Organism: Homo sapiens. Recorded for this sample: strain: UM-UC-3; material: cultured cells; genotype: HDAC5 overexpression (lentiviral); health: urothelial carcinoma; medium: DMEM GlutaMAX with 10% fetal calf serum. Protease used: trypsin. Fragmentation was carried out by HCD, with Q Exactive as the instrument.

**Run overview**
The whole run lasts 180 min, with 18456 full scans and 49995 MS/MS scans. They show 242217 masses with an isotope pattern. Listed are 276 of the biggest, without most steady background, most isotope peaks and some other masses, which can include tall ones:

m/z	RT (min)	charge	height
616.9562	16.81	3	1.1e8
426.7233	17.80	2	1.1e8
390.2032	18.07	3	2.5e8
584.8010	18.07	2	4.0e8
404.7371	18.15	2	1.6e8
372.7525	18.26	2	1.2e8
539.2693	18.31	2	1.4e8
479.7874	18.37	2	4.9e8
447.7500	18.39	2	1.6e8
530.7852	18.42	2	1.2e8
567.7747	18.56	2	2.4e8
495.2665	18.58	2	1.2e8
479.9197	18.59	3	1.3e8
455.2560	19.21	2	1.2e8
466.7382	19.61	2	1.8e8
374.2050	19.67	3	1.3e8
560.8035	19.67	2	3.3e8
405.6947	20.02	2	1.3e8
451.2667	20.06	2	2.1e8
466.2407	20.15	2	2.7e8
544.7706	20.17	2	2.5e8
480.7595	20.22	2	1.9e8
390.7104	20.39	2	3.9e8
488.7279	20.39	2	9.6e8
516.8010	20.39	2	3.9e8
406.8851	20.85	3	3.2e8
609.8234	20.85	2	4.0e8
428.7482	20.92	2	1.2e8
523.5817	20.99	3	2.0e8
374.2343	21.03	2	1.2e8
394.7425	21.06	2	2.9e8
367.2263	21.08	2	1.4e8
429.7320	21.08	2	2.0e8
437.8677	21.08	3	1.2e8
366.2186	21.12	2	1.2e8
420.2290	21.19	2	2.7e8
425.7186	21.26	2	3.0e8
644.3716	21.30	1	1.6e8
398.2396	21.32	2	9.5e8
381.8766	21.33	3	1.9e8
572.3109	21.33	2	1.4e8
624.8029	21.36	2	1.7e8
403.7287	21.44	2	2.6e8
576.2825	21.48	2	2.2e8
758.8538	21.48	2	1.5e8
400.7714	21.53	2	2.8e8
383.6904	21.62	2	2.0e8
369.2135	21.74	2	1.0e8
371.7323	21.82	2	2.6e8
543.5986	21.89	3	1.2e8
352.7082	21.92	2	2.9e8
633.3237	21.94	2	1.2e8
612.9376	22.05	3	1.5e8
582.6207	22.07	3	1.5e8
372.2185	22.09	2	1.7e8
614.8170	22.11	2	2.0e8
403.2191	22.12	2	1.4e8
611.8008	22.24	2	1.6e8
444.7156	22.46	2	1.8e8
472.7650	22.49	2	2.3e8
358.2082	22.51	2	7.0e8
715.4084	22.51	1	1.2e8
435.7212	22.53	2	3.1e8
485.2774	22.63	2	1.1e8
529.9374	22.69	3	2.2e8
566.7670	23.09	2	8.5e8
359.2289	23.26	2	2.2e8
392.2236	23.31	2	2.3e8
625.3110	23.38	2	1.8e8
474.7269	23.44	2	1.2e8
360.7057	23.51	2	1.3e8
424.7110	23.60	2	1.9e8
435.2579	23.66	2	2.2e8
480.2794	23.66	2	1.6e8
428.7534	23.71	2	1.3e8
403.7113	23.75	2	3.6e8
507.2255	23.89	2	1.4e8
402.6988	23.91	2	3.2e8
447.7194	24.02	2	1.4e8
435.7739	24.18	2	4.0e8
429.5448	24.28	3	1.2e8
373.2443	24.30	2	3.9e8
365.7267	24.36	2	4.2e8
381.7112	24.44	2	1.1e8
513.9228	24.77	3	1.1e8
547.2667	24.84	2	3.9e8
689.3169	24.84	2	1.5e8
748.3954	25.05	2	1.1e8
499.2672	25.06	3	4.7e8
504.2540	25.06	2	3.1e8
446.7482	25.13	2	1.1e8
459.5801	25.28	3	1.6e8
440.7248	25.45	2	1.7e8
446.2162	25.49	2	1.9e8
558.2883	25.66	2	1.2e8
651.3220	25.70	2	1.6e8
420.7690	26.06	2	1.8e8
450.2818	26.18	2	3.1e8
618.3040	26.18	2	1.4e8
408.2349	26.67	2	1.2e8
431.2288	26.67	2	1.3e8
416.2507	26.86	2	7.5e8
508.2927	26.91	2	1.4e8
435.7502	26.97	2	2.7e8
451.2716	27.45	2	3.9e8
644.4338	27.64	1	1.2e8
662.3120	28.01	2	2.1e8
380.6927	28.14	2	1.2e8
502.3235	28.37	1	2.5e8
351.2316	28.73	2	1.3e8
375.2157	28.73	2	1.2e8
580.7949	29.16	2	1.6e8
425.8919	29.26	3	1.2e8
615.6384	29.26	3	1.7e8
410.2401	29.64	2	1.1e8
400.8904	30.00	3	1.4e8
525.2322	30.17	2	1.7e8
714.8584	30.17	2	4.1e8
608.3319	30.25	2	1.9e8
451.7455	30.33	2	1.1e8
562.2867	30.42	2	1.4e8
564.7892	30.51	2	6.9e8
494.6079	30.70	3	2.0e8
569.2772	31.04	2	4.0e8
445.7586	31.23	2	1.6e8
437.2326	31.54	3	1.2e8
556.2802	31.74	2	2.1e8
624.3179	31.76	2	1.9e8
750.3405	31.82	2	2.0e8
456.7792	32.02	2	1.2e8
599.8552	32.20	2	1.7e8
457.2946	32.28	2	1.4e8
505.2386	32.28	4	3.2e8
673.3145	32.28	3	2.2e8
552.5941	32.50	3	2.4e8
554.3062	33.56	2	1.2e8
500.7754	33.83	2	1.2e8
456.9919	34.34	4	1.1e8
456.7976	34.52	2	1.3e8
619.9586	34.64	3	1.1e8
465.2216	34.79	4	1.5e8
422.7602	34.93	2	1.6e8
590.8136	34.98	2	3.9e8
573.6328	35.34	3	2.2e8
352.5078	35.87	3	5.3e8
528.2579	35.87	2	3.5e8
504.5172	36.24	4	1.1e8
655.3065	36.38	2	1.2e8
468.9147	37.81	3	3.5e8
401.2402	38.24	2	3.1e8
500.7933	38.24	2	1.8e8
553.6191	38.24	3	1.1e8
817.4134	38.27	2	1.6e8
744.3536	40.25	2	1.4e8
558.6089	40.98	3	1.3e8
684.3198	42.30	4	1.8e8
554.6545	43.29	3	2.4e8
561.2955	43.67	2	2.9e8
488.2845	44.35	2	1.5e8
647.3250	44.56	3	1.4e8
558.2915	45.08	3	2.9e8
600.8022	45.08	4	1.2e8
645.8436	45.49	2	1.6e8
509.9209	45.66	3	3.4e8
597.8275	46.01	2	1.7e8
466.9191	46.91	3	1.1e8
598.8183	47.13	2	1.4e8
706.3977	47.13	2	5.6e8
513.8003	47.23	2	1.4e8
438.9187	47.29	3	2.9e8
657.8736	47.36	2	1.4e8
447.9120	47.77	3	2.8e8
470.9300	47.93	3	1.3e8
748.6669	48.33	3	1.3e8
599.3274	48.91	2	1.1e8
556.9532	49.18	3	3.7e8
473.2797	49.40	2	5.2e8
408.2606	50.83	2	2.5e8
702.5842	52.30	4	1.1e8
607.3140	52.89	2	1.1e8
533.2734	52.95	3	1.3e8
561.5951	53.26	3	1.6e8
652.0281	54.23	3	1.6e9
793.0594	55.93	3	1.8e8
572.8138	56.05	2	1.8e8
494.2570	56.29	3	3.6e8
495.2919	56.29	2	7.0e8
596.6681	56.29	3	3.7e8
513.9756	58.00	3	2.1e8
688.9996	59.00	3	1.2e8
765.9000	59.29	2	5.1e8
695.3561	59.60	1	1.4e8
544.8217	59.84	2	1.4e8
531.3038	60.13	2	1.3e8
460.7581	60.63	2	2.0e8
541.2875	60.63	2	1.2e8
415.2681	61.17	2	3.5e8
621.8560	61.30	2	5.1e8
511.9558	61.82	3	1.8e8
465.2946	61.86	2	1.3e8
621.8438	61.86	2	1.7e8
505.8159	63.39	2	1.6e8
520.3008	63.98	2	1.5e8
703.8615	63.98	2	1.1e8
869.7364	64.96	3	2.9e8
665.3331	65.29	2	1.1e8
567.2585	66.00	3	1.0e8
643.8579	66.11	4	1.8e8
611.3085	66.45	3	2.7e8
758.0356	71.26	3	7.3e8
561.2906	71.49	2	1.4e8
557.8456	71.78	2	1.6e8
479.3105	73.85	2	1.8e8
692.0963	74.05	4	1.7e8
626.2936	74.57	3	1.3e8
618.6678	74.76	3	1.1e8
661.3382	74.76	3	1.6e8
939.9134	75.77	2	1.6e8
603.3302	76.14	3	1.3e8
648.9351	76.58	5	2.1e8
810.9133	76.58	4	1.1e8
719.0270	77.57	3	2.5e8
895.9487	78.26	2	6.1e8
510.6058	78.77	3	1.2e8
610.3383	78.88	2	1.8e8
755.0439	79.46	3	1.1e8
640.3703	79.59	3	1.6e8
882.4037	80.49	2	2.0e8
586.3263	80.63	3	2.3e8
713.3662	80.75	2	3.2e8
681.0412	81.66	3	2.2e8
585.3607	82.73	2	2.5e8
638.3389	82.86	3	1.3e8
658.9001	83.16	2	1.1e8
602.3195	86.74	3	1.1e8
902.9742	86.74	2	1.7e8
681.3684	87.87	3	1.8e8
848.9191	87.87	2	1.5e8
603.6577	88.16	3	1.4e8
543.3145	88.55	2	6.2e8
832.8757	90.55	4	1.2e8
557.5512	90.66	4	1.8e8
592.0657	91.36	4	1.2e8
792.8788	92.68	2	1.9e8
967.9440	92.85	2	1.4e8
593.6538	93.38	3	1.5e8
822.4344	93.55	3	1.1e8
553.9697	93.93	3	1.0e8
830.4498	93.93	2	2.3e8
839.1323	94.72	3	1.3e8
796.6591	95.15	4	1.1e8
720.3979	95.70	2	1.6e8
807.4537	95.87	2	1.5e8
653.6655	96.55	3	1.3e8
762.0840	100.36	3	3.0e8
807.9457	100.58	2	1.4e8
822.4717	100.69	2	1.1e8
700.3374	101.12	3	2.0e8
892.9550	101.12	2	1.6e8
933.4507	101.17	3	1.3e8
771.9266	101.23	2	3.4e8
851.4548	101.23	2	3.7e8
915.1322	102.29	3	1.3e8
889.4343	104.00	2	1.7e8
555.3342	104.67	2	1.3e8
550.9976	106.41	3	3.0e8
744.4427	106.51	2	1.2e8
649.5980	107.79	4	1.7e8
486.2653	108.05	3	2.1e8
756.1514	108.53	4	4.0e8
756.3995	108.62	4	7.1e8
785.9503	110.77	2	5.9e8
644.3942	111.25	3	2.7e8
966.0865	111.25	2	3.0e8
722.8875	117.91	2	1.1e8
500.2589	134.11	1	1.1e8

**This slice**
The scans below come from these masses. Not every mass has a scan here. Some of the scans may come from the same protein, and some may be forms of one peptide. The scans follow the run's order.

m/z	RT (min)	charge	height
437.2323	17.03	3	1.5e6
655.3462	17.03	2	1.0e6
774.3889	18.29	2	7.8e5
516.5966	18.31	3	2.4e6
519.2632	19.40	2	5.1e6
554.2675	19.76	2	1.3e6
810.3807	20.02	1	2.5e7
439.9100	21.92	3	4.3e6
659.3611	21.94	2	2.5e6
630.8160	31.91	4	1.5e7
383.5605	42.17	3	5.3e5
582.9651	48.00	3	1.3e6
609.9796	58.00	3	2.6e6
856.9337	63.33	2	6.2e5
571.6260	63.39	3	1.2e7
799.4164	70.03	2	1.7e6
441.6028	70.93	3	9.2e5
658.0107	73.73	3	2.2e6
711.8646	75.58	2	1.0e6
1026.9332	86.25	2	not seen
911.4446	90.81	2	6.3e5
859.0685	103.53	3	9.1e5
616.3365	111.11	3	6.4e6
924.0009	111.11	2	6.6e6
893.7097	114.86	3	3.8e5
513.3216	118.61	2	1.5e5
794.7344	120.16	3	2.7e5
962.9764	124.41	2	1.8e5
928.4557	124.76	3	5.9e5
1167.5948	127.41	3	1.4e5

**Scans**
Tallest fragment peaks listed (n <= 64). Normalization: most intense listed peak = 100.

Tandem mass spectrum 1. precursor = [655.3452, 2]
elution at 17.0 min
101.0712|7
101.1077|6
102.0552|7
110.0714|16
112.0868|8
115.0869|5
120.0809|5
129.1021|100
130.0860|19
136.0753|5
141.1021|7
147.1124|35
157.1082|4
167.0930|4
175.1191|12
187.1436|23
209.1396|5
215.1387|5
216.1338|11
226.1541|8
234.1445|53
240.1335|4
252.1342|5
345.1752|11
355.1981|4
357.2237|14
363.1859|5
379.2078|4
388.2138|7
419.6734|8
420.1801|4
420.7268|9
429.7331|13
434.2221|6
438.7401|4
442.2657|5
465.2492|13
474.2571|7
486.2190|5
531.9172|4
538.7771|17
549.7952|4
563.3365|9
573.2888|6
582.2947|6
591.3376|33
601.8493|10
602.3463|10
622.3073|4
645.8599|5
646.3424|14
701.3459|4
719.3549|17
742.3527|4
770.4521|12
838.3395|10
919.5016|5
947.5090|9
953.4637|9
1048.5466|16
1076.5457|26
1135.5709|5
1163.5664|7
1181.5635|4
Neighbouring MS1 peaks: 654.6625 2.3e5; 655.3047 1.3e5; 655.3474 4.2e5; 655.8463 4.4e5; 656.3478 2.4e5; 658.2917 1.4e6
Fragment annotation: {"y1 +K": 147.1124, "y2 +S": 234.1445, "y3 +E": 363.1859, "y4 +A": 434.2221, "y6 +ST": 622.3073, "y7 +P": 719.3549, "y9 +PH": 953.4637, "b3 +ISR": 357.2237, "b5 +PH": 591.3376, "b7++ +PS": 388.2138, "b8++ +T": 438.7401, "b9 +A": 947.5090, "b9++": 474.2571, "b10 +E": 1076.5457, "b10++": 538.7771, "b11 +S": 1163.5664, "b11++": 582.2947, "y1-H2O": 129.1021, "y1-NH3": 130.0860, "y2-H2O": 216.1338, "y3-H2O": 345.1752, "y7-H2O": 701.3459, "b7-H2O++": 379.2078, "b8-H2O++": 429.7331, "b9-H2O++": 465.2492, "b11-H2O++": 573.2888, "a5": 563.3365, "a10": 1048.5466, "precursor-H2O++": 646.3424, "PSTAE internal": 486.2190, "immonium K": 101.1077, "immonium E": 102.0552, "immonium H": 110.0714, "immonium R-NH3": 112.0868}
Sequence: ISRPHPSTAESK (99%)
Protein: La-related protein 4 (LARP4, Q71RC2)

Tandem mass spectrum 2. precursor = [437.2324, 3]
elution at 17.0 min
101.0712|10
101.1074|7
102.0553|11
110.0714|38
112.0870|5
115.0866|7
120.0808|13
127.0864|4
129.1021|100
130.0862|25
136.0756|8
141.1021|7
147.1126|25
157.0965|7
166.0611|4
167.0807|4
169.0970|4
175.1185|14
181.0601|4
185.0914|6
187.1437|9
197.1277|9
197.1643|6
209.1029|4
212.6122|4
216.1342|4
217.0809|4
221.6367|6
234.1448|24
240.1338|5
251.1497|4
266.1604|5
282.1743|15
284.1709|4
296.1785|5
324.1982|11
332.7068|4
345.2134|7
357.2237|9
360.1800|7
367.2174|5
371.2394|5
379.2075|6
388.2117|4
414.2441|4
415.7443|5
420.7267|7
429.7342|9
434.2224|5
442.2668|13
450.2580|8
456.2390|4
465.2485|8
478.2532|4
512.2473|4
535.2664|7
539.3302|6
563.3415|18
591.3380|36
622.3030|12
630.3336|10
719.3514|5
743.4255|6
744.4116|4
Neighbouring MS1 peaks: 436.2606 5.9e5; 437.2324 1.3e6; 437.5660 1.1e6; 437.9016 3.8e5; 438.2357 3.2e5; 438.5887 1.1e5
The same neutral mass as scan 1, at another charge and at about the same time. Shared peaks include that scan's b3, b5, b7++, y1, y2, y4, y6 and y7.
Fragment annotation: {"y1 +K": 147.1126, "y2 +S": 234.1448, "y4 +AE": 434.2224, "y5 +T": 535.2664, "y6 +S": 622.3030, "y7 +P": 719.3514, "y7++": 360.1800, "b3 +ISR": 357.2237, "b5 +PH": 591.3380, "b7++ +PS": 388.2117, "y1-H2O": 129.1021, "y1-NH3": 130.0862, "y2-H2O": 216.1342, "y4-NH3++": 209.1029, "b7-H2O++": 379.2075, "b8-H2O++": 429.7342, "b9-H2O++": 465.2485, "a5": 563.3415, "SRPH internal": 478.2532, "immonium K": 101.1074, "immonium E": 102.0553, "immonium H": 110.0714, "immonium R-NH3": 112.0870}
Sequence: ISRPHPSTAESK (99%)
Protein: La-related protein 4 (LARP4, Q71RC2)

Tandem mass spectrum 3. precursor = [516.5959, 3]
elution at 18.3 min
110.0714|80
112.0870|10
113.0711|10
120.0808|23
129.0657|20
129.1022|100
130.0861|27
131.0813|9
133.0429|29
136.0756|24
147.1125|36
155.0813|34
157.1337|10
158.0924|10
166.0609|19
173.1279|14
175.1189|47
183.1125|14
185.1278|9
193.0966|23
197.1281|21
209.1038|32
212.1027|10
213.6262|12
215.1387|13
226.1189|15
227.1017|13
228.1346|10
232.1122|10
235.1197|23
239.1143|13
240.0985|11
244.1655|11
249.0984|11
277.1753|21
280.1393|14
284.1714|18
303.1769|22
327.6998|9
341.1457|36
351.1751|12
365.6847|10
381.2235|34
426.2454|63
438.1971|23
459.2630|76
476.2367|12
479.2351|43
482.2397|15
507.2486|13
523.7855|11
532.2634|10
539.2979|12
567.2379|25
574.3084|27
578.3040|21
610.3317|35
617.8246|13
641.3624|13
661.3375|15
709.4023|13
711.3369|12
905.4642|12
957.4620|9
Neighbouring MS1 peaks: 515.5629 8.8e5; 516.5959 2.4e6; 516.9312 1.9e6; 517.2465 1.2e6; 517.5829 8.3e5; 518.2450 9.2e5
Fragment annotation: {"y1 +K": 147.1125, "y2 +H": 284.1714, "y3 +P": 381.2235, "y5 +AS": 539.2979, "y6 +A": 610.3317, "y7 +V": 709.4023, "b2 +AH": 209.1038, "b3 +A": 280.1393, "b4 +A": 351.1751, "b5 +Q": 479.2351, "b6 +V": 578.3040, "y1-H2O": 129.1022, "y1-NH3": 130.0861, "y4-NH3++": 226.1189, "b7-H2O": 661.3375, "immonium H": 110.0714, "immonium C(cam)": 133.0429}
Sequence: AHAAQVTC(+57.02)VAASPHK (99%)
Protein: Methylosome protein WDR77 (WDR77, Q9BQA1)

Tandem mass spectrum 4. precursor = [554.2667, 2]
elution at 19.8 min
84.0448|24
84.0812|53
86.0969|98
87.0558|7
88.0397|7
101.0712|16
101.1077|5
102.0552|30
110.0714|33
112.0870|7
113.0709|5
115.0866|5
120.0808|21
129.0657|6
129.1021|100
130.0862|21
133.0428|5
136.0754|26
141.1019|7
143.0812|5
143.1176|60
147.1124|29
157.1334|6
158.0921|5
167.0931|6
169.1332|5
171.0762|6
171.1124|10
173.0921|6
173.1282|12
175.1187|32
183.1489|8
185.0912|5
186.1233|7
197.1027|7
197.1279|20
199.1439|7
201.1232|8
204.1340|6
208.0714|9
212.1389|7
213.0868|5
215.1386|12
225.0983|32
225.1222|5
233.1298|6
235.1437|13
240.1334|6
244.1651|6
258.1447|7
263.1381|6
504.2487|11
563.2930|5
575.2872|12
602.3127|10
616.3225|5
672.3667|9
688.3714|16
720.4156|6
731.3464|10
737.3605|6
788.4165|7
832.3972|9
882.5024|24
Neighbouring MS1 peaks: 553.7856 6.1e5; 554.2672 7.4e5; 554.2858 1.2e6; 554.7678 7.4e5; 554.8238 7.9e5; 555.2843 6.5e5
Fragment annotation: no assignments
Sequence: unknown

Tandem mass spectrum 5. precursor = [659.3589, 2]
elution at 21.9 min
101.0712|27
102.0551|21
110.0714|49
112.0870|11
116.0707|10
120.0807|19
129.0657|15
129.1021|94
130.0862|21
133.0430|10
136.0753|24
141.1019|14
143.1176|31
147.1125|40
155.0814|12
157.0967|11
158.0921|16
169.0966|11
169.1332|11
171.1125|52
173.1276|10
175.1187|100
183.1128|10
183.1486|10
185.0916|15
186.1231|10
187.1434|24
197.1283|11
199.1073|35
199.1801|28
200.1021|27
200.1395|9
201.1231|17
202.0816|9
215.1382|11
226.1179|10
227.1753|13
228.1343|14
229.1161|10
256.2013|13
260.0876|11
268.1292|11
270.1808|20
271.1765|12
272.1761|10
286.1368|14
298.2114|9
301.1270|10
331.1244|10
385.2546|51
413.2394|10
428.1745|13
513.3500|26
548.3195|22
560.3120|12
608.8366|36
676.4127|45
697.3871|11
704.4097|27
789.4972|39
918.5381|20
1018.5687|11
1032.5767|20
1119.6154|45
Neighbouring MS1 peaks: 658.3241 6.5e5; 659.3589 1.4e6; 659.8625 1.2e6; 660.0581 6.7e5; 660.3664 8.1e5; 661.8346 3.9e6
Fragment annotation: {"y1 +R": 175.1187, "y3 +PL": 385.2546, "y4 +K": 513.3500, "y5 +Y": 676.4127, "y6 +L": 789.4972, "y7 +E": 918.5381, "y8 +N": 1032.5767, "y9 +S": 1119.6154, "y9++": 560.3120, "y10++ +P": 608.8366, "b2 +TP": 199.1073, "b3 +S": 286.1368, "y1-NH3": 158.0921, "y2-NH3": 271.1765, "b3-H2O": 268.1292, "a2": 171.1125, "PS-CO internal": 157.0967, "PS internal": 185.0916, "SN internal": 202.0816, "SNE internal": 331.1244, "PSNE internal": 428.1745, "immonium E": 102.0551, "immonium R-NH3": 112.0870, "immonium Y": 136.0753}
Sequence: TPSNELYKPLR (99%)
Protein: Programmed cell death 6-interacting protein (PDCD6IP, Q8WUM4)

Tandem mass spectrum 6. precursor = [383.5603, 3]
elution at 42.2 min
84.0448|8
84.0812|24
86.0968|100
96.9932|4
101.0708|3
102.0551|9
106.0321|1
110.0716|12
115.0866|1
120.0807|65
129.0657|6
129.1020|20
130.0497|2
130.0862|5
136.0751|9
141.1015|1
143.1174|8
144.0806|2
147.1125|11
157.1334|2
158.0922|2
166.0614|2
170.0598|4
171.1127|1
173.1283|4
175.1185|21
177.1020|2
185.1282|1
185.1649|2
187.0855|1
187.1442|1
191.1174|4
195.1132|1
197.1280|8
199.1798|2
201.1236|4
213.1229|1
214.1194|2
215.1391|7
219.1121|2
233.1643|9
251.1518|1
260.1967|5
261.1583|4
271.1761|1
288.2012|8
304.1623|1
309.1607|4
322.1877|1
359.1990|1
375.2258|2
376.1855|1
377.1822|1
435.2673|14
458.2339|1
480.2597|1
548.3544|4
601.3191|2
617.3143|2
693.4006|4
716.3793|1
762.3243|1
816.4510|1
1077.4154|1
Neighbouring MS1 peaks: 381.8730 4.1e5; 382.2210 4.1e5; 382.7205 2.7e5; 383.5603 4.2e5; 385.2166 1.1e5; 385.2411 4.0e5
Fragment annotation: {"y1 +R": 175.1185, "y2 +I": 288.2012, "y3 +F": 435.2673, "y4 +I": 548.3544, "b3 +KTE": 359.1990, "b5 +LE": 601.3191, "y1-NH3": 158.0922, "y2-NH3": 271.1761, "b2-NH3": 213.1229, "IF-CO internal": 233.1643, "IF internal": 261.1583, "immonium E-H2O": 84.0448, "immonium K-NH3": 84.0812, "immonium L/I": 86.0968, "immonium E": 102.0551, "immonium F": 120.0807}
Sequence: KTELEIFIR (99%)
Protein: Ubiquitin carboxyl-terminal hydrolase 33 (USP33, Q8TEY7)

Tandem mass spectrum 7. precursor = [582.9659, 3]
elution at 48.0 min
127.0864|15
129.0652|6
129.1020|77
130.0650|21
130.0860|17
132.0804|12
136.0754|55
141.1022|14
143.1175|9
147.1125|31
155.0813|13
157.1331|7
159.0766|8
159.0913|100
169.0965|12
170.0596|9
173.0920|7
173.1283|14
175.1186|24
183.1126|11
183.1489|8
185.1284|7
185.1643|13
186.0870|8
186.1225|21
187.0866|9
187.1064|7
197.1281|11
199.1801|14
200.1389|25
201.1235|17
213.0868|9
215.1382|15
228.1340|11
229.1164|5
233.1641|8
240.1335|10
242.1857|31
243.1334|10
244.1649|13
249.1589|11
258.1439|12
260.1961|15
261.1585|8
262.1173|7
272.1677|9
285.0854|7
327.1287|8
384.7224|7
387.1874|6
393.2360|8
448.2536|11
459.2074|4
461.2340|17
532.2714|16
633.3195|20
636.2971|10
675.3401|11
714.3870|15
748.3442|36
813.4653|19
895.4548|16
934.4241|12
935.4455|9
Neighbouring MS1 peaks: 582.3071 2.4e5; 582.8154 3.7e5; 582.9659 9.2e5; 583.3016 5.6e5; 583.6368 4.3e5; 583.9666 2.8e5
Fragment annotation: {"y1 +K": 147.1125, "y4 +GQE": 461.2340, "y5 +A": 532.2714, "y6 +T": 633.3195, "y7 +D": 748.3442, "y8 +W": 934.4241, "b2 +GP": 155.0813, "b6": 714.3870, "b7 +V": 813.4653, "y1-H2O": 129.1020, "y1-NH3": 130.0860, "y2-H2O": 258.1439, "y3-NH3": 387.1874, "y8-NH3++": 459.2074, "a2": 127.0864, "immonium W": 159.0913}
Sequence: GPIK(+57.02)FNVWDTAGQEK (35%) or (+57.02)-GPIKFNVWDTAGQEK (35%) or something else (30%)
The site of the modification is ambiguous.
Protein: GTP-binding nuclear protein Ran (RAN, P62826), if the peptide is right

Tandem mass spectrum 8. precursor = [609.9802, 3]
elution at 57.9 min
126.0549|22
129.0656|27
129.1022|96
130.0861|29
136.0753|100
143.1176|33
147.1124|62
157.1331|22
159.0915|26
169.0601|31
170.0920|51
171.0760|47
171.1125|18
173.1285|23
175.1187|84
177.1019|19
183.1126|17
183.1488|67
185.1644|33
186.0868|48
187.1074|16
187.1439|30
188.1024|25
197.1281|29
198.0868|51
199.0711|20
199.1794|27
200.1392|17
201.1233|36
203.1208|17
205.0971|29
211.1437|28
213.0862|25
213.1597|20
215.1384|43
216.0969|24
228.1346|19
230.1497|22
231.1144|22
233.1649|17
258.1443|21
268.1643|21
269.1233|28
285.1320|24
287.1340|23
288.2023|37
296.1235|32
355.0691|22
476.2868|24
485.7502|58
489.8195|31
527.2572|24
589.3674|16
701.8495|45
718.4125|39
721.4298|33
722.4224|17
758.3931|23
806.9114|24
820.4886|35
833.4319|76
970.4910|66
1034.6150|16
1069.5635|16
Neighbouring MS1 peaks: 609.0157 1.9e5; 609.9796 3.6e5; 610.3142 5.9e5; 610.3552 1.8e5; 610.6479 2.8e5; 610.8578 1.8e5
Fragment annotation: {"y1 +R": 175.1187, "y4 +TVT": 476.2868, "y5 +I": 589.3674, "y6 +E": 718.4125, "y7 +D": 833.4319, "y8 +H": 970.4910, "y8++": 485.7502, "y9 +V": 1069.5635, "y12++ +GFE": 701.8495, "y13++ +L": 758.3931, "y14++ +P": 806.9114, "b2 +QS": 216.0969, "b2-H2O": 198.0868, "b2-NH3": 199.0711, "b3-NH3": 296.1235, "a2": 188.1024, "PLG internal": 268.1643}
Sequence: QSPLGFEVHDEITVTR (99%)
Protein: Structural maintenance of chromosomes protein 2 (SMC2, O95347)

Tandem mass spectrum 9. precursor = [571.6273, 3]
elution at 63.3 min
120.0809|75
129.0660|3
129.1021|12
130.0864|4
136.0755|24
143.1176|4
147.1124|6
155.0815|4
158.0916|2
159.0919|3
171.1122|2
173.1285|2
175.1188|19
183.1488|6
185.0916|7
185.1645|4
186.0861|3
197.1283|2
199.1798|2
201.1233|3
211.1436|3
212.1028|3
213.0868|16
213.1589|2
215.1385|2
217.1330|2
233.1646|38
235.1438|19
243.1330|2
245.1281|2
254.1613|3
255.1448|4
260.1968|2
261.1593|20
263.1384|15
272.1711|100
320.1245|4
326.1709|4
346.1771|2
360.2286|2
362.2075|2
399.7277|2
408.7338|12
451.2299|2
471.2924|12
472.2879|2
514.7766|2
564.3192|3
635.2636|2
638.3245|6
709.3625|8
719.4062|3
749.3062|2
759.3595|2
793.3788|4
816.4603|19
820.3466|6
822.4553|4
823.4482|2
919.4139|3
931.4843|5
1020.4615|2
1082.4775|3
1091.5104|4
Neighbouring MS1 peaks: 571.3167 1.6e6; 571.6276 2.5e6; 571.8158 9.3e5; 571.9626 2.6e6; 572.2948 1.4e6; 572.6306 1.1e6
Fragment annotation: {"y1 +R": 175.1188, "y2 +P": 272.1711, "y6": 759.3595, "y9 +ANF": 1091.5104, "b2 +FL": 261.1593, "b3 +V": 360.2286, "y1-NH3": 158.0916, "y2-H2O": 254.1613, "y2-NH3": 255.1448, "a2": 233.1646, "VA-CO internal": 143.1176, "VA internal": 171.1122, "DP-CO internal": 185.0916, "LV-CO internal": 185.1645, "AN internal": 186.0861, "DP internal": 213.0868, "LV internal": 213.1589, "VY-CO internal": 235.1438, "VY internal": 263.1384, "VYV internal": 362.2075, "immonium F": 120.0809, "immonium Y": 136.0755}
Sequence: FLVYVANFDEKDPR (99%)
Protein: Rab GDP dissociation inhibitor beta (GDI2, P50395)

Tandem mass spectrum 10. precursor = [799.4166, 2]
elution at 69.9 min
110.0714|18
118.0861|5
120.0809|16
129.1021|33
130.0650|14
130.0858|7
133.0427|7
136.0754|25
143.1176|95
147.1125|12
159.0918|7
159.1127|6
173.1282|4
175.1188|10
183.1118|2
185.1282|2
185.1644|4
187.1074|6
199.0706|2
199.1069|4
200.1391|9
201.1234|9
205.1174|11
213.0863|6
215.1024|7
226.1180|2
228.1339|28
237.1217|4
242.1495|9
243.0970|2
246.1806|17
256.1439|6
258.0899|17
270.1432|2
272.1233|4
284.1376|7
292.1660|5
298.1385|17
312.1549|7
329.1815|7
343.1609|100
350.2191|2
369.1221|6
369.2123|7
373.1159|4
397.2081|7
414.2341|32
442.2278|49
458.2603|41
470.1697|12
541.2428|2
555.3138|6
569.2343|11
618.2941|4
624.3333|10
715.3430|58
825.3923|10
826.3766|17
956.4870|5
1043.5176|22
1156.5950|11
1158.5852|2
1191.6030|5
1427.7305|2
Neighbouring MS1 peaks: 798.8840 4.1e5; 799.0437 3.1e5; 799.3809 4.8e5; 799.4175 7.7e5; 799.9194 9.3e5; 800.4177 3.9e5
Fragment annotation: {"y1 +K": 147.1125, "y2 +V": 246.1806, "y4 +PD": 458.2603, "y5 +C(+57.02)": 618.2941, "y6 +P": 715.3430, "y8 +IQ": 956.4870, "y9 +S": 1043.5176, "y10 +I": 1156.5950, "y13 +GDV": 1427.7305, "b2 +(+57.02)-LG": 228.1339, "b3 +D": 343.1609, "b4 +V": 442.2278, "b5 +I": 555.3138, "y1-H2O": 129.1021, "y1-NH3": 130.0858, "y7-H2O": 825.3923, "y7-NH3": 826.3766, "b6-H2O": 624.3333, "a1": 143.1176, "a2": 200.1391, "a4": 414.2341, "IS-CO internal": 173.1282, "IS-H2O internal": 183.1118, "DV-CO internal": 187.1074, "IS internal": 201.1234, "PD internal": 213.0863, "DV internal": 215.1024, "QP internal": 226.1180, "IQ internal": 242.1495, "PC(+57.02) internal": 258.0899, "GDV internal": 272.1233, "PDV internal": 312.1549, "SIQ internal": 329.1815, "C(+57.02)PD internal": 373.1159, "PC(+57.02)PD internal": 470.1697, "PC(+57.02)PDV internal": 569.2343, "immonium C(cam)": 133.0427}
Sequence: (+57.02)-LGDVISIQPC(+57.02)PDVK (90%)
Protein: Transitional endoplasmic reticulum ATPase (VCP, P55072)

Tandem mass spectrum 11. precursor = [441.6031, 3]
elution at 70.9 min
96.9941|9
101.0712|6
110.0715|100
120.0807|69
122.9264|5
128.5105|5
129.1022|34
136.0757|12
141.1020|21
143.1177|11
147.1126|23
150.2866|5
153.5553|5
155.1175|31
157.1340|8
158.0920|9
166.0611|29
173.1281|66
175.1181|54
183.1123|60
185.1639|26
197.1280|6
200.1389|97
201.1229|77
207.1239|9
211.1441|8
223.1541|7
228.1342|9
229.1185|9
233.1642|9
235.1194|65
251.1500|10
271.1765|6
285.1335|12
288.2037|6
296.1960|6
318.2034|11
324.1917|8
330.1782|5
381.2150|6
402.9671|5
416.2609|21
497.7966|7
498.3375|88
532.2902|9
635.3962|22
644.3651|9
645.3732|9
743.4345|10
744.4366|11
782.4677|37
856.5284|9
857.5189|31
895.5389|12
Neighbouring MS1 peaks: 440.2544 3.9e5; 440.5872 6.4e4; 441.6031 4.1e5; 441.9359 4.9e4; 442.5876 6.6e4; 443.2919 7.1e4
Fragment annotation: {"y1 +R": 175.1181, "y2 +L": 288.2037, "y4 +PL": 498.3375, "y5 +H": 635.3962, "y5++": 318.2034, "y6 +F": 782.4677, "y7 +I": 895.5389, "b2 +NI": 228.1342, "y1-NH3": 158.0920, "y2-NH3": 271.1765, "a2": 200.1389, "TV-CO internal": 173.1281, "TV-H2O internal": 183.1123, "TV internal": 201.1229, "HP-CO internal": 207.1239, "PL internal": 211.1441, "HP internal": 235.1194, "FH internal": 285.1335, "immonium H": 110.0715, "immonium F": 120.0807}
Sequence: NITVIFHPLLR (99%)
Protein: Exocyst complex component 4 (EXOC4, Q96A65)

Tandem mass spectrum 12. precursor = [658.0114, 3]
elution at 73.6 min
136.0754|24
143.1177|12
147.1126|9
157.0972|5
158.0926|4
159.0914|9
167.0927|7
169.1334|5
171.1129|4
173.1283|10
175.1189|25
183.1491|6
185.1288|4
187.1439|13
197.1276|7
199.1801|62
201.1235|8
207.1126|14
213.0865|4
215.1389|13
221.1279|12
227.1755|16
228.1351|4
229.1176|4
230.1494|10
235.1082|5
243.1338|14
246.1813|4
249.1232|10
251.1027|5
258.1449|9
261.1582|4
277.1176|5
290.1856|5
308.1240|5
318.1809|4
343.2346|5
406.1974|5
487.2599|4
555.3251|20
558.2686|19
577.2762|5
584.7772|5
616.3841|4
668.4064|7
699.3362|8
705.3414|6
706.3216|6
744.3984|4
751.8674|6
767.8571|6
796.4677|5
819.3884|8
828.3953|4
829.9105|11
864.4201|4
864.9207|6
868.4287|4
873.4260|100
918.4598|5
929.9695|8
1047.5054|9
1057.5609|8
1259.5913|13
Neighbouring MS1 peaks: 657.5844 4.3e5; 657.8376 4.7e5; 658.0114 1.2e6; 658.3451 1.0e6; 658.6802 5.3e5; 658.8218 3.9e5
Fragment annotation: {"y1 +R": 175.1189, "y4 +C(+57.02)IE": 577.2762, "y5 +E": 706.3216, "y8 +EVL": 1047.5054, "y10 +PD": 1259.5913, "y12++ +SR": 751.8674, "y14++ +GV": 829.9105, "y15++ +S": 873.4260, "y16++ +I": 929.9695, "b2 +LI": 227.1755, "y1-NH3": 158.0926, "y15-H2O++": 864.4201, "y15-NH3++": 864.9207, "a2": 199.1801, "GV internal": 157.0972, "IS-CO internal": 173.1283, "IS internal": 201.1235, "PD internal": 213.0865, "LE-CO internal": 215.1389, "EV internal": 229.1176, "LE internal": 243.1338, "ISG internal": 258.1449}
Sequence: LISGVSRPDEVLEC(+57.02)IER (99%)
Protein: Queuine tRNA-ribosyltransferase accessory subunit 2 (QTRT2, Q9H974)

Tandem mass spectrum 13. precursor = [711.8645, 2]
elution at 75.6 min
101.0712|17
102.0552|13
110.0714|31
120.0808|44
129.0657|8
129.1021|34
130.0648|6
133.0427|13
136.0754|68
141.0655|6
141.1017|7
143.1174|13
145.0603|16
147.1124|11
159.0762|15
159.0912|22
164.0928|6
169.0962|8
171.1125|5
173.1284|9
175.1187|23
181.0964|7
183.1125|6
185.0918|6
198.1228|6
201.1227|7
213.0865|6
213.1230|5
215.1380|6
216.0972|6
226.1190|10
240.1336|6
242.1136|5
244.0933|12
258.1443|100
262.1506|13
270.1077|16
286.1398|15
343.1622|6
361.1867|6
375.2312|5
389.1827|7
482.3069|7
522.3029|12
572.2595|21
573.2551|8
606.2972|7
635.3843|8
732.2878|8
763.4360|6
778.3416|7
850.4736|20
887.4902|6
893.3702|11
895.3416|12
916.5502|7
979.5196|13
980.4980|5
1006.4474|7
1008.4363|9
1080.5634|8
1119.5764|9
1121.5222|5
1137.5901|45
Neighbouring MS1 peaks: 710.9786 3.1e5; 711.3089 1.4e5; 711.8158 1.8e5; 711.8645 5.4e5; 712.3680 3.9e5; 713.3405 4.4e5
Fragment annotation: {"y1 +R": 175.1187, "y2 +S": 262.1506, "y3 +I": 375.2312, "y4 +F": 522.3029, "y5 +I": 635.3843, "y6 +Q": 763.4360, "y7 +S": 850.4736, "y8 +E": 979.5196, "y9 +T": 1080.5634, "y10 +G": 1137.5901, "b2 +(+57.02)-DL": 286.1398, "b3 +G": 343.1622, "b5 +TE": 573.2551, "y10-H2O": 1119.5764, "a1": 145.0603, "a2": 258.1443, "GT-H2O internal": 141.0655, "LG-CO internal": 143.1174, "GT internal": 159.0762, "LG internal": 171.1125, "IS-CO internal": 173.1284, "IS-H2O internal": 183.1125, "IS internal": 201.1227, "SQ internal": 216.0972, "immonium Q": 101.0712, "immonium E": 102.0552, "immonium F": 120.0808}
Sequence: (+57.02)-DLGTESQIFISR (60%) or D(+57.02)LGTESQIFISR (5%) or something else (35%)
The site of the modification is ambiguous.
Protein: Rab GDP dissociation inhibitor beta (GDI2, P50395), if the peptide is right

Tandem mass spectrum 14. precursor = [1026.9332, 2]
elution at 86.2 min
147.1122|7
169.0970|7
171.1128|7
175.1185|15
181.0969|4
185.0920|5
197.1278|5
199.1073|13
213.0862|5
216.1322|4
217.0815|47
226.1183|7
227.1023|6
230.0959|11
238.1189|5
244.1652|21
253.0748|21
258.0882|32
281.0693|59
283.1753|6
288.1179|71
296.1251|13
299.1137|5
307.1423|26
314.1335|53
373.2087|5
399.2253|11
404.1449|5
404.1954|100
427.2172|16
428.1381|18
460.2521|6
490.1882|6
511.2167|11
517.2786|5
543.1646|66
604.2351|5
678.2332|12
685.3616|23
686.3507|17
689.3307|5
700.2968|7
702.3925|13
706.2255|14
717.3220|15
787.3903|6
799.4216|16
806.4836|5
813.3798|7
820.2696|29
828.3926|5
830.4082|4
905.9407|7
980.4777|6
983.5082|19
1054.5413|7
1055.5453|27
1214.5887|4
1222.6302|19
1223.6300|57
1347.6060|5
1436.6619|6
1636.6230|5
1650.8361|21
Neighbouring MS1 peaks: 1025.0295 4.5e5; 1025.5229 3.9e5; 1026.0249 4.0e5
Fragment annotation: {"y1 +K": 147.1122, "y2 +C(+57.02)": 307.1423, "y3 +P": 404.1954, "y4 +I": 517.2786, "b2 +C(+39.99)H": 281.0693, "b3 +F": 428.1381, "b4 +D": 543.1646, "b5 +Y": 706.2255, "b6 +N": 820.2696, "a2": 253.0748, "a5": 678.2332, "DYNP internal": 490.1882, "PYNDN internal": 604.2351, "PYNDNL internal": 717.3220}
Sequence: C(+39.99)HFDYNPYNDNLIPC(+57.02)K (75%) or something else (25%)
Protein: Protein PALS2 (PALS2, Q9NZW5), if the peptide is right

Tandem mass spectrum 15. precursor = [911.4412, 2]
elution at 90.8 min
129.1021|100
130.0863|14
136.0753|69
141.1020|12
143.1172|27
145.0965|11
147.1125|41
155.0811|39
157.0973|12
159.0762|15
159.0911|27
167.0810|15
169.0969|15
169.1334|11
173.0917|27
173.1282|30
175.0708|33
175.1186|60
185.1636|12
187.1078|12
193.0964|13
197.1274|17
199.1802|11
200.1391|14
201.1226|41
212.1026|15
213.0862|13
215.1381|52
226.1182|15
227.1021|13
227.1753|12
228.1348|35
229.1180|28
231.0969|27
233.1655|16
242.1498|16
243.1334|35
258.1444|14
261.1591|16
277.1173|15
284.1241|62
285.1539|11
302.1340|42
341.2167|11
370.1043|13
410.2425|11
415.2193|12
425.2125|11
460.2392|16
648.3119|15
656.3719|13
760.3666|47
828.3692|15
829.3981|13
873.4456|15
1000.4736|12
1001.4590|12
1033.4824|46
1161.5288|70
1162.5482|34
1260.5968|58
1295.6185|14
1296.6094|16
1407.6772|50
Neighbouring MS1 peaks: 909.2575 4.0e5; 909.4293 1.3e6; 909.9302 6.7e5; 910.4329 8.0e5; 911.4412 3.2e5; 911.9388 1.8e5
Fragment annotation: {"y1 +R": 175.1186, "y3 +SY": 425.2125, "y6 +ATY": 760.3666, "y7 +L": 873.4456, "y8 +C(+57.02)": 1033.4824, "y9 +Q": 1161.5288, "y10 +V": 1260.5968, "y11 +F": 1407.6772, "b2 +AT": 173.0917, "b3 +E": 302.1340, "b4 +L": 415.2193, "b2-H2O": 155.0811, "b3-H2O": 284.1241, "a2": 145.0965, "immonium Y": 136.0753}
Sequence: ATELFVQC(+57.02)LATYSYR (99%)
Protein: Chromatin accessibility complex protein 1 (CHRAC1, Q9NRG0)

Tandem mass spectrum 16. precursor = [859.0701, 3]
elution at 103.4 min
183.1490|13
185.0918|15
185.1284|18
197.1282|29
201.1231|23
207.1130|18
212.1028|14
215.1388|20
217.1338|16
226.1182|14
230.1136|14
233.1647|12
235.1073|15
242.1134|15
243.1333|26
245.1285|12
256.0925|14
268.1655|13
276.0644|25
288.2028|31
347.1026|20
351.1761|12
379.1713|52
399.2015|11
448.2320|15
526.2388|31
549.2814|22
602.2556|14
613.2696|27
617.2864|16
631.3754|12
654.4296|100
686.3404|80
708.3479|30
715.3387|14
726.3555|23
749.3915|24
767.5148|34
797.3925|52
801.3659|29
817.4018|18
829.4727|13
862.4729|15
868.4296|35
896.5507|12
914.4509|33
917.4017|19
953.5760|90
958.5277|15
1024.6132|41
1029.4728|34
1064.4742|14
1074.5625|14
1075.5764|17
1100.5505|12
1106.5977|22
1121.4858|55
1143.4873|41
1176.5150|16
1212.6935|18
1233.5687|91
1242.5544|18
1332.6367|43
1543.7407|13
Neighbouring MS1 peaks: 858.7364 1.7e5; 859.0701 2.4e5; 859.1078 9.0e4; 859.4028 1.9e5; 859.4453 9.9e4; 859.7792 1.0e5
Fragment annotation: no assignments
Sequence: no confident match

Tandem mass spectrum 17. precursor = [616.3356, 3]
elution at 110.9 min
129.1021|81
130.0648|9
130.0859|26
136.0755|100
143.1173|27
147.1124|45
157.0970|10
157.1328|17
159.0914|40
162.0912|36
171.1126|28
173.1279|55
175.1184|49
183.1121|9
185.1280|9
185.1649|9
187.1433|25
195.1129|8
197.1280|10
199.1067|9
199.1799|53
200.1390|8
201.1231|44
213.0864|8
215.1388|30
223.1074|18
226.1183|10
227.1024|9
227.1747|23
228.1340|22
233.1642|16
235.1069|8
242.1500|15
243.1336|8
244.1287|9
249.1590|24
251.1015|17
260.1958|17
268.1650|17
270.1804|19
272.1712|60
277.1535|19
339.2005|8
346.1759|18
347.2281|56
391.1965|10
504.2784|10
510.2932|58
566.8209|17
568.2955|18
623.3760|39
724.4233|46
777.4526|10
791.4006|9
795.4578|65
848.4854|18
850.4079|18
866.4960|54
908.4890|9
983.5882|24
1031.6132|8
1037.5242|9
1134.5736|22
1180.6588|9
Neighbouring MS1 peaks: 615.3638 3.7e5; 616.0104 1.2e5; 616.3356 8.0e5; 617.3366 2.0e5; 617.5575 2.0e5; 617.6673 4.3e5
Fragment annotation: {"y1 +K": 147.1124, "y2 +L": 260.1958, "y3 +S": 347.2281, "y4 +Y": 510.2932, "y5 +L": 623.3760, "y6 +T": 724.4233, "y7 +A": 795.4578, "y8 +A": 866.4960, "y12": 1180.6588, "b2 +IG": 171.1126, "b3 +V": 270.1804, "b5 +FS": 504.2784, "y1-H2O": 129.1021, "y1-NH3": 130.0859, "y7-H2O": 777.4526, "y8-H2O": 848.4854, "b9-H2O": 850.4079, "a2": 143.1173, "GV internal": 157.0970, "LA-CO internal": 157.1328, "SL-CO internal": 173.1279, "SL-H2O internal": 183.1121, "LA internal": 185.1280, "TL-CO internal": 187.1433, "TL-H2O internal": 197.1280, "SL internal": 201.1231, "TL internal": 215.1388, "SY-CO internal": 223.1074, "AAT-H2O internal": 226.1183, "FS internal": 235.1069, "GLA internal": 242.1500, "AAT internal": 244.1287, "LY-CO internal": 249.1590, "SY internal": 251.1015, "LY internal": 277.1535, "GVFS internal": 391.1965, "immonium Y": 136.0755}
Sequence: IGVFSYGSGLAATLYSLK (99%)
Protein: Hydroxymethylglutaryl-CoA synthase, cytoplasmic (HMGCS1, Q01581)

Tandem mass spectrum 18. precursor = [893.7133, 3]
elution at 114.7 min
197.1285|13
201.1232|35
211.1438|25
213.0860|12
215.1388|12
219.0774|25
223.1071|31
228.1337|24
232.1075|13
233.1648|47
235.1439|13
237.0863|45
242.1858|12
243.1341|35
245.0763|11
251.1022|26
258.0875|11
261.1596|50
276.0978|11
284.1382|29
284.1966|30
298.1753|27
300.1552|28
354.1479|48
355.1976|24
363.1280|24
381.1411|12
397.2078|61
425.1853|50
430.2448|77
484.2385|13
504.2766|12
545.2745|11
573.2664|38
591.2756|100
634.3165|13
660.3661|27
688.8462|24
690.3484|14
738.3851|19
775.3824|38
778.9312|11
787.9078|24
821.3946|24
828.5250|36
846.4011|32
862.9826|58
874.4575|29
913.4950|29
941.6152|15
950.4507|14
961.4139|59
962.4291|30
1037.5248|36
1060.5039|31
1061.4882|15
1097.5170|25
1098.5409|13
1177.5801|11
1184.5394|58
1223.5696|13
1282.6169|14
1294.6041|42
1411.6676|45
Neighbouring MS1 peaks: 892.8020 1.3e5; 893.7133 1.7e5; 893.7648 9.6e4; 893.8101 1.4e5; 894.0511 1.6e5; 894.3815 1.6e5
Fragment annotation: {"y3 +PWK": 430.2448, "y4 +D": 545.2745, "y7 +ATE": 846.4011, "y8 +D": 961.4139, "y9 +V": 1060.5039, "y10 +Y": 1223.5696}
Sequence: GEDESWDFGTGAGFYVDATEDPWK (90%)
Protein: S-formylglutathione hydrolase (ESD, P10768)

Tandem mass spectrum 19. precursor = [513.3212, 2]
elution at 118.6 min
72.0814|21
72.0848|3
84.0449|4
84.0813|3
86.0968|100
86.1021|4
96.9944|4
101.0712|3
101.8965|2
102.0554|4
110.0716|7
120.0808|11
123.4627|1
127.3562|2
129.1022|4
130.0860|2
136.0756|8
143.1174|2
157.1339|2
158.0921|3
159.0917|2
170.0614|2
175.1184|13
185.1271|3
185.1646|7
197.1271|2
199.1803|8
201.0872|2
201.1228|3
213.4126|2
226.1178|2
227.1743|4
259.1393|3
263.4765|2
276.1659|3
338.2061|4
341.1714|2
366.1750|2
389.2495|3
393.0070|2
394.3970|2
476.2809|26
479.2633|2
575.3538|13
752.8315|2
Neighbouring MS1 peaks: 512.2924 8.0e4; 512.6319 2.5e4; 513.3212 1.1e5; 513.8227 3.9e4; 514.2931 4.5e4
Fragment annotation: {"y1 +R": 175.1184, "y2 +T": 276.1659, "y3 +L": 389.2495, "y4 +S": 476.2809, "y5 +V": 575.3538, "b3 +(-17.03)-QLL": 338.2061, "y1-NH3": 158.0921, "y2-NH3": 259.1393, "a1": 84.0449, "a2": 197.1271, "LL-CO internal": 199.1803, "SL internal": 201.1228, "LL internal": 227.1743, "immonium V": 72.0814, "immonium L/I": 86.0968, "immonium Q": 101.0712}
Sequence: (-17.03)-QLLLVSLTR (99%)
Protein: Unhealthy ribosome biogenesis protein 2 homolog (URB2, Q14146)

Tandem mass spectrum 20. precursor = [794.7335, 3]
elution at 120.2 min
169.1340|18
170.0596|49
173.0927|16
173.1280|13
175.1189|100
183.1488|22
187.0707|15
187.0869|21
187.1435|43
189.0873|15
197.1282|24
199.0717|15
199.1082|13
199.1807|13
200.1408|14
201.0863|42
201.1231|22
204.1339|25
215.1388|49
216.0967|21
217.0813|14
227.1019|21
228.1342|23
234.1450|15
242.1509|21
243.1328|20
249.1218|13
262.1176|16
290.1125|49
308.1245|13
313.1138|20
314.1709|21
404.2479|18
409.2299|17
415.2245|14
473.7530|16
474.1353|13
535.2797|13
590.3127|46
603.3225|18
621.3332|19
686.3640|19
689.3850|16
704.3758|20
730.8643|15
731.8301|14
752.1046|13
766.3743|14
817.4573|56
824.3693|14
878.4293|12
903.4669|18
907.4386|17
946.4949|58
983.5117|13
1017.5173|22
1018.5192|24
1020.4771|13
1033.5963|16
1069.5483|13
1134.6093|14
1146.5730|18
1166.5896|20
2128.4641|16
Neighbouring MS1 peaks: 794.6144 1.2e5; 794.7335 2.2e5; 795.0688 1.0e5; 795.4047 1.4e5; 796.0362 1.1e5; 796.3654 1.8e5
Fragment annotation: {"y2 +GK": 204.1339, "y4 +TV": 404.2479, "y6 +GE": 590.3127, "y7 +V": 689.3850, "y9 +DV": 903.4669, "y10 +D": 1018.5192, "b5": 603.3225, "b6 +T": 704.3758, "b7 +L": 817.4573, "b7++": 409.2299, "b8 +E": 946.4949, "b8++": 473.7530, "b9 +A": 1017.5173, "b10 +E": 1146.5730, "b6-H2O": 686.3640, "LEA internal": 314.1709}
Sequence: RDFIATLEAEAFDDVVGETVGK (99%)
Protein: Microtubule-associated protein 4 (MAP4, P27816)

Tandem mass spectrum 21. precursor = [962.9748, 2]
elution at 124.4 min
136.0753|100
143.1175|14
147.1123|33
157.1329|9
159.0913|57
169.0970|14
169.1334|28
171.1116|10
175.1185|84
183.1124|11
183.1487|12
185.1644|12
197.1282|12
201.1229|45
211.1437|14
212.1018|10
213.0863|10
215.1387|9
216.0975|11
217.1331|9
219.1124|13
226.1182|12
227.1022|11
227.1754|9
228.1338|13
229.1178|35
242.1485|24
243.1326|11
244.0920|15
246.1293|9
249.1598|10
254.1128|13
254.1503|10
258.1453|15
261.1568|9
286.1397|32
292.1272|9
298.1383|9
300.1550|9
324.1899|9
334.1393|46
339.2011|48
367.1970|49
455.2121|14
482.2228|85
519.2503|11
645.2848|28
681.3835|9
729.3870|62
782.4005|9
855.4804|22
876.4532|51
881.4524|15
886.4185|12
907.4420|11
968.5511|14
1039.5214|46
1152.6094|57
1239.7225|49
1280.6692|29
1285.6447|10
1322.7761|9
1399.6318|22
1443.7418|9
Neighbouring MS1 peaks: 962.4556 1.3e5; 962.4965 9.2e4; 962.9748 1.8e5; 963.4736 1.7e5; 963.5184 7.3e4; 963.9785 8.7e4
Fragment annotation: {"y1 +R": 175.1185, "y4 +TQD": 519.2503, "y6 +PI": 729.3870, "y7 +F": 876.4532, "y8 +Y": 1039.5214, "y9 +L": 1152.6094, "y10 +Q": 1280.6692, "y11 +Y": 1443.7418, "b3 +VN(-17.03)G": 254.1128, "b4 +I": 367.1970, "b5 +D": 482.2228, "b6 +Y": 645.2848, "b8 +QL": 886.4185, "a2": 169.0970, "a3": 226.1182, "a4": 339.2011, "GI-CO internal": 143.1175, "GI internal": 171.1116, "PI-CO internal": 183.1487, "IT-H2O internal": 197.1282, "ID-CO internal": 201.1229, "PI internal": 211.1437, "IT internal": 215.1387, "QD-CO internal": 216.0975, "ID internal": 229.1178, "QL internal": 242.1485, "QD internal": 244.0920, "GID internal": 286.1397, "YQ internal": 292.1272, "immonium Y": 136.0753}
Sequence: VN(-17.03)GIDYQLYFPITQDR (70%) or something else (30%)
Protein: Small ribosomal subunit protein uS9m (MRPS9, P82933), if the peptide is right

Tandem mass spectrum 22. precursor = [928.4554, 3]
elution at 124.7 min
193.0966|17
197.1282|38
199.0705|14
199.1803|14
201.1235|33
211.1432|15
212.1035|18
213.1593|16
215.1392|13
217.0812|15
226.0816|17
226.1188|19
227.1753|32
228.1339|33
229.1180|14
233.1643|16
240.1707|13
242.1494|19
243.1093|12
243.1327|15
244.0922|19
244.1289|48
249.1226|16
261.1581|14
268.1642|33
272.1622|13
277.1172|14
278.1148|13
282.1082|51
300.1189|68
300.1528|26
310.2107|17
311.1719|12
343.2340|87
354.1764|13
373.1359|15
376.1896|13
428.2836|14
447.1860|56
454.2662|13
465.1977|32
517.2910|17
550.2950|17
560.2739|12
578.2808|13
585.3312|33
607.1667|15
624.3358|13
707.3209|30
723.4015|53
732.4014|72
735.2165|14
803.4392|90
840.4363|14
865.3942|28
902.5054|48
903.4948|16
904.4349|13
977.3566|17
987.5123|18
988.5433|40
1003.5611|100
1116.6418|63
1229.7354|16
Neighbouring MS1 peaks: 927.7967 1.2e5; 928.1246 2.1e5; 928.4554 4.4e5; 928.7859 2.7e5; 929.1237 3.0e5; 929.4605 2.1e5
Fragment annotation: {"y3 +PVK": 343.2340, "y5 +NQ": 585.3312, "y6 +F": 732.4014, "y7 +A": 803.4392, "y8 +V": 902.5054, "y9 +T": 1003.5611, "y10 +I": 1116.6418, "y11 +L": 1229.7354, "b2 +DT": 217.0812, "b4 +TF": 465.1977, "b5 +L": 578.2808, "b6 +E": 707.3209, "y4-NH3": 454.2662, "b2-H2O": 199.0705, "b3-H2O": 300.1189, "b4-H2O": 447.1860, "b5-H2O": 560.2739, "PV internal": 197.1282, "LL-CO internal": 199.1803, "TV internal": 201.1235, "IT internal": 215.1392, "QP internal": 226.1188, "LL internal": 227.1753, "FL-CO internal": 233.1643, "QL internal": 242.1494, "NQ internal": 243.1093, "LE internal": 243.1327, "TF internal": 249.1226, "FL internal": 261.1581, "TVA internal": 272.1622, "DEQ internal": 373.1359}
Sequence: DTTFLESDC(+57.02)DEQLLITVAFNQPVK (99%)
Protein: Thioredoxin-like protein 1 (TXNL1, O43396)

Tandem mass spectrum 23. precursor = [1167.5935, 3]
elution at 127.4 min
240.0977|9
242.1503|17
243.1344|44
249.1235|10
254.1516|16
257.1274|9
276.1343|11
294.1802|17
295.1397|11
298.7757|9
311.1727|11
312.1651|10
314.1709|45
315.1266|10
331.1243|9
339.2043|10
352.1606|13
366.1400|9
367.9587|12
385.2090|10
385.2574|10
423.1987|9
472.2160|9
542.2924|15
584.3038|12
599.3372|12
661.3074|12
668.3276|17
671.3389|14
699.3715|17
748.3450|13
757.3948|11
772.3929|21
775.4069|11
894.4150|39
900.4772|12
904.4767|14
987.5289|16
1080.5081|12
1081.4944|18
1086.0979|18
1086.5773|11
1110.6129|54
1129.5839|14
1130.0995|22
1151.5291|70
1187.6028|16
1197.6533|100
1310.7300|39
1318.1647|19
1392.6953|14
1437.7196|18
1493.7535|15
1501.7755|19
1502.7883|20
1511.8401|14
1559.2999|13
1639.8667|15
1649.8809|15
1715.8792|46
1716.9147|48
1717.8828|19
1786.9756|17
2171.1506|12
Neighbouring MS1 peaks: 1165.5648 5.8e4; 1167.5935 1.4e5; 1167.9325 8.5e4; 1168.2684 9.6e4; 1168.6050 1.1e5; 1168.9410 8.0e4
Fragment annotation: {"y2 +FK": 294.1802, "y4 +TF": 542.2924, "y5 +E": 671.3389, "y6 +T": 772.3929, "y7 +K": 900.4772, "y9 +PI": 1110.6129, "y10 +S": 1197.6533, "y10++": 599.3372, "y11 +I": 1310.7300, "y14 +ESL": 1639.8667, "y15 +F": 1786.9756, "y19": 2171.1506, "y19++": 1086.0979, "y20++ +S": 1129.5839, "y27++": 1501.7755, "b2 +LE": 243.1344, "b3 +A": 314.1709, "b4 +A": 385.2090}
Sequence: LEAAGGPSALNFDSPSSLFESLISPIKTETFFK (99%)
Protein: Ribosomal oxygenase 2 (RIOX2, Q8IUF8)

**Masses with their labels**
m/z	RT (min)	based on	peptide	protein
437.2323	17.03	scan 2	ISRPHPSTAESK	LARP4
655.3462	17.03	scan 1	ISRPHPSTAESK	LARP4
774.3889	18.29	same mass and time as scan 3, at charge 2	AHAAQVTC(+57.02)VAASPHK	WDR77
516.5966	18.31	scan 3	AHAAQVTC(+57.02)VAASPHK	WDR77
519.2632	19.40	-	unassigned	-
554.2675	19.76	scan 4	unassigned	-
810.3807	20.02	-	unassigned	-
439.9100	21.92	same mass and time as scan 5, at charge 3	TPSNELYKPLR	PDCD6IP
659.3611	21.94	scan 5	TPSNELYKPLR	PDCD6IP
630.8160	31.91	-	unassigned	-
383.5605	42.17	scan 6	KTELEIFIR	USP33
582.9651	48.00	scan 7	GPIK(+57.02)FNVWDTAGQEK (only a guess)	RAN, if the peptide is right
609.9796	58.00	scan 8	QSPLGFEVHDEITVTR	SMC2
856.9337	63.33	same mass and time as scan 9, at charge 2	FLVYVANFDEKDPR	GDI2
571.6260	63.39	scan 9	FLVYVANFDEKDPR	GDI2
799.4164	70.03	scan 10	(+57.02)-LGDVISIQPC(+57.02)PDVK	VCP
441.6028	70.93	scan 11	NITVIFHPLLR	EXOC4
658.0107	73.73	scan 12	LISGVSRPDEVLEC(+57.02)IER	QTRT2
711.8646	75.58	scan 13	(+57.02)-DLGTESQIFISR (uncertain)	GDI2, if the peptide is right
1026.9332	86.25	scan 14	C(+39.99)HFDYNPYNDNLIPC(+57.02)K (uncertain)	PALS2, if the peptide is right
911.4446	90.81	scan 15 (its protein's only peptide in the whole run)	ATELFVQC(+57.02)LATYSYR	CHRAC1 (rests on one peptide)
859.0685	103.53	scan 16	unassigned	-
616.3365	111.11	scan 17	IGVFSYGSGLAATLYSLK	HMGCS1
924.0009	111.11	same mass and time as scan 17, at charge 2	IGVFSYGSGLAATLYSLK	HMGCS1
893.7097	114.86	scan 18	GEDESWDFGTGAGFYVDATEDPWK	ESD
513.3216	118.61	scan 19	(-17.03)-QLLLVSLTR	URB2
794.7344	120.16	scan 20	RDFIATLEAEAFDDVVGETVGK	MAP4
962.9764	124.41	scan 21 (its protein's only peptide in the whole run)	VN(-17.03)GIDYQLYFPITQDR (uncertain)	MRPS9, if the peptide is right (rests on one peptide)
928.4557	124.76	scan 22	DTTFLESDC(+57.02)DEQLLITVAFNQPVK	TXNL1
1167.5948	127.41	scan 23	LEAAGGPSALNFDSPSSLFESLISPIKTETFFK	RIOX2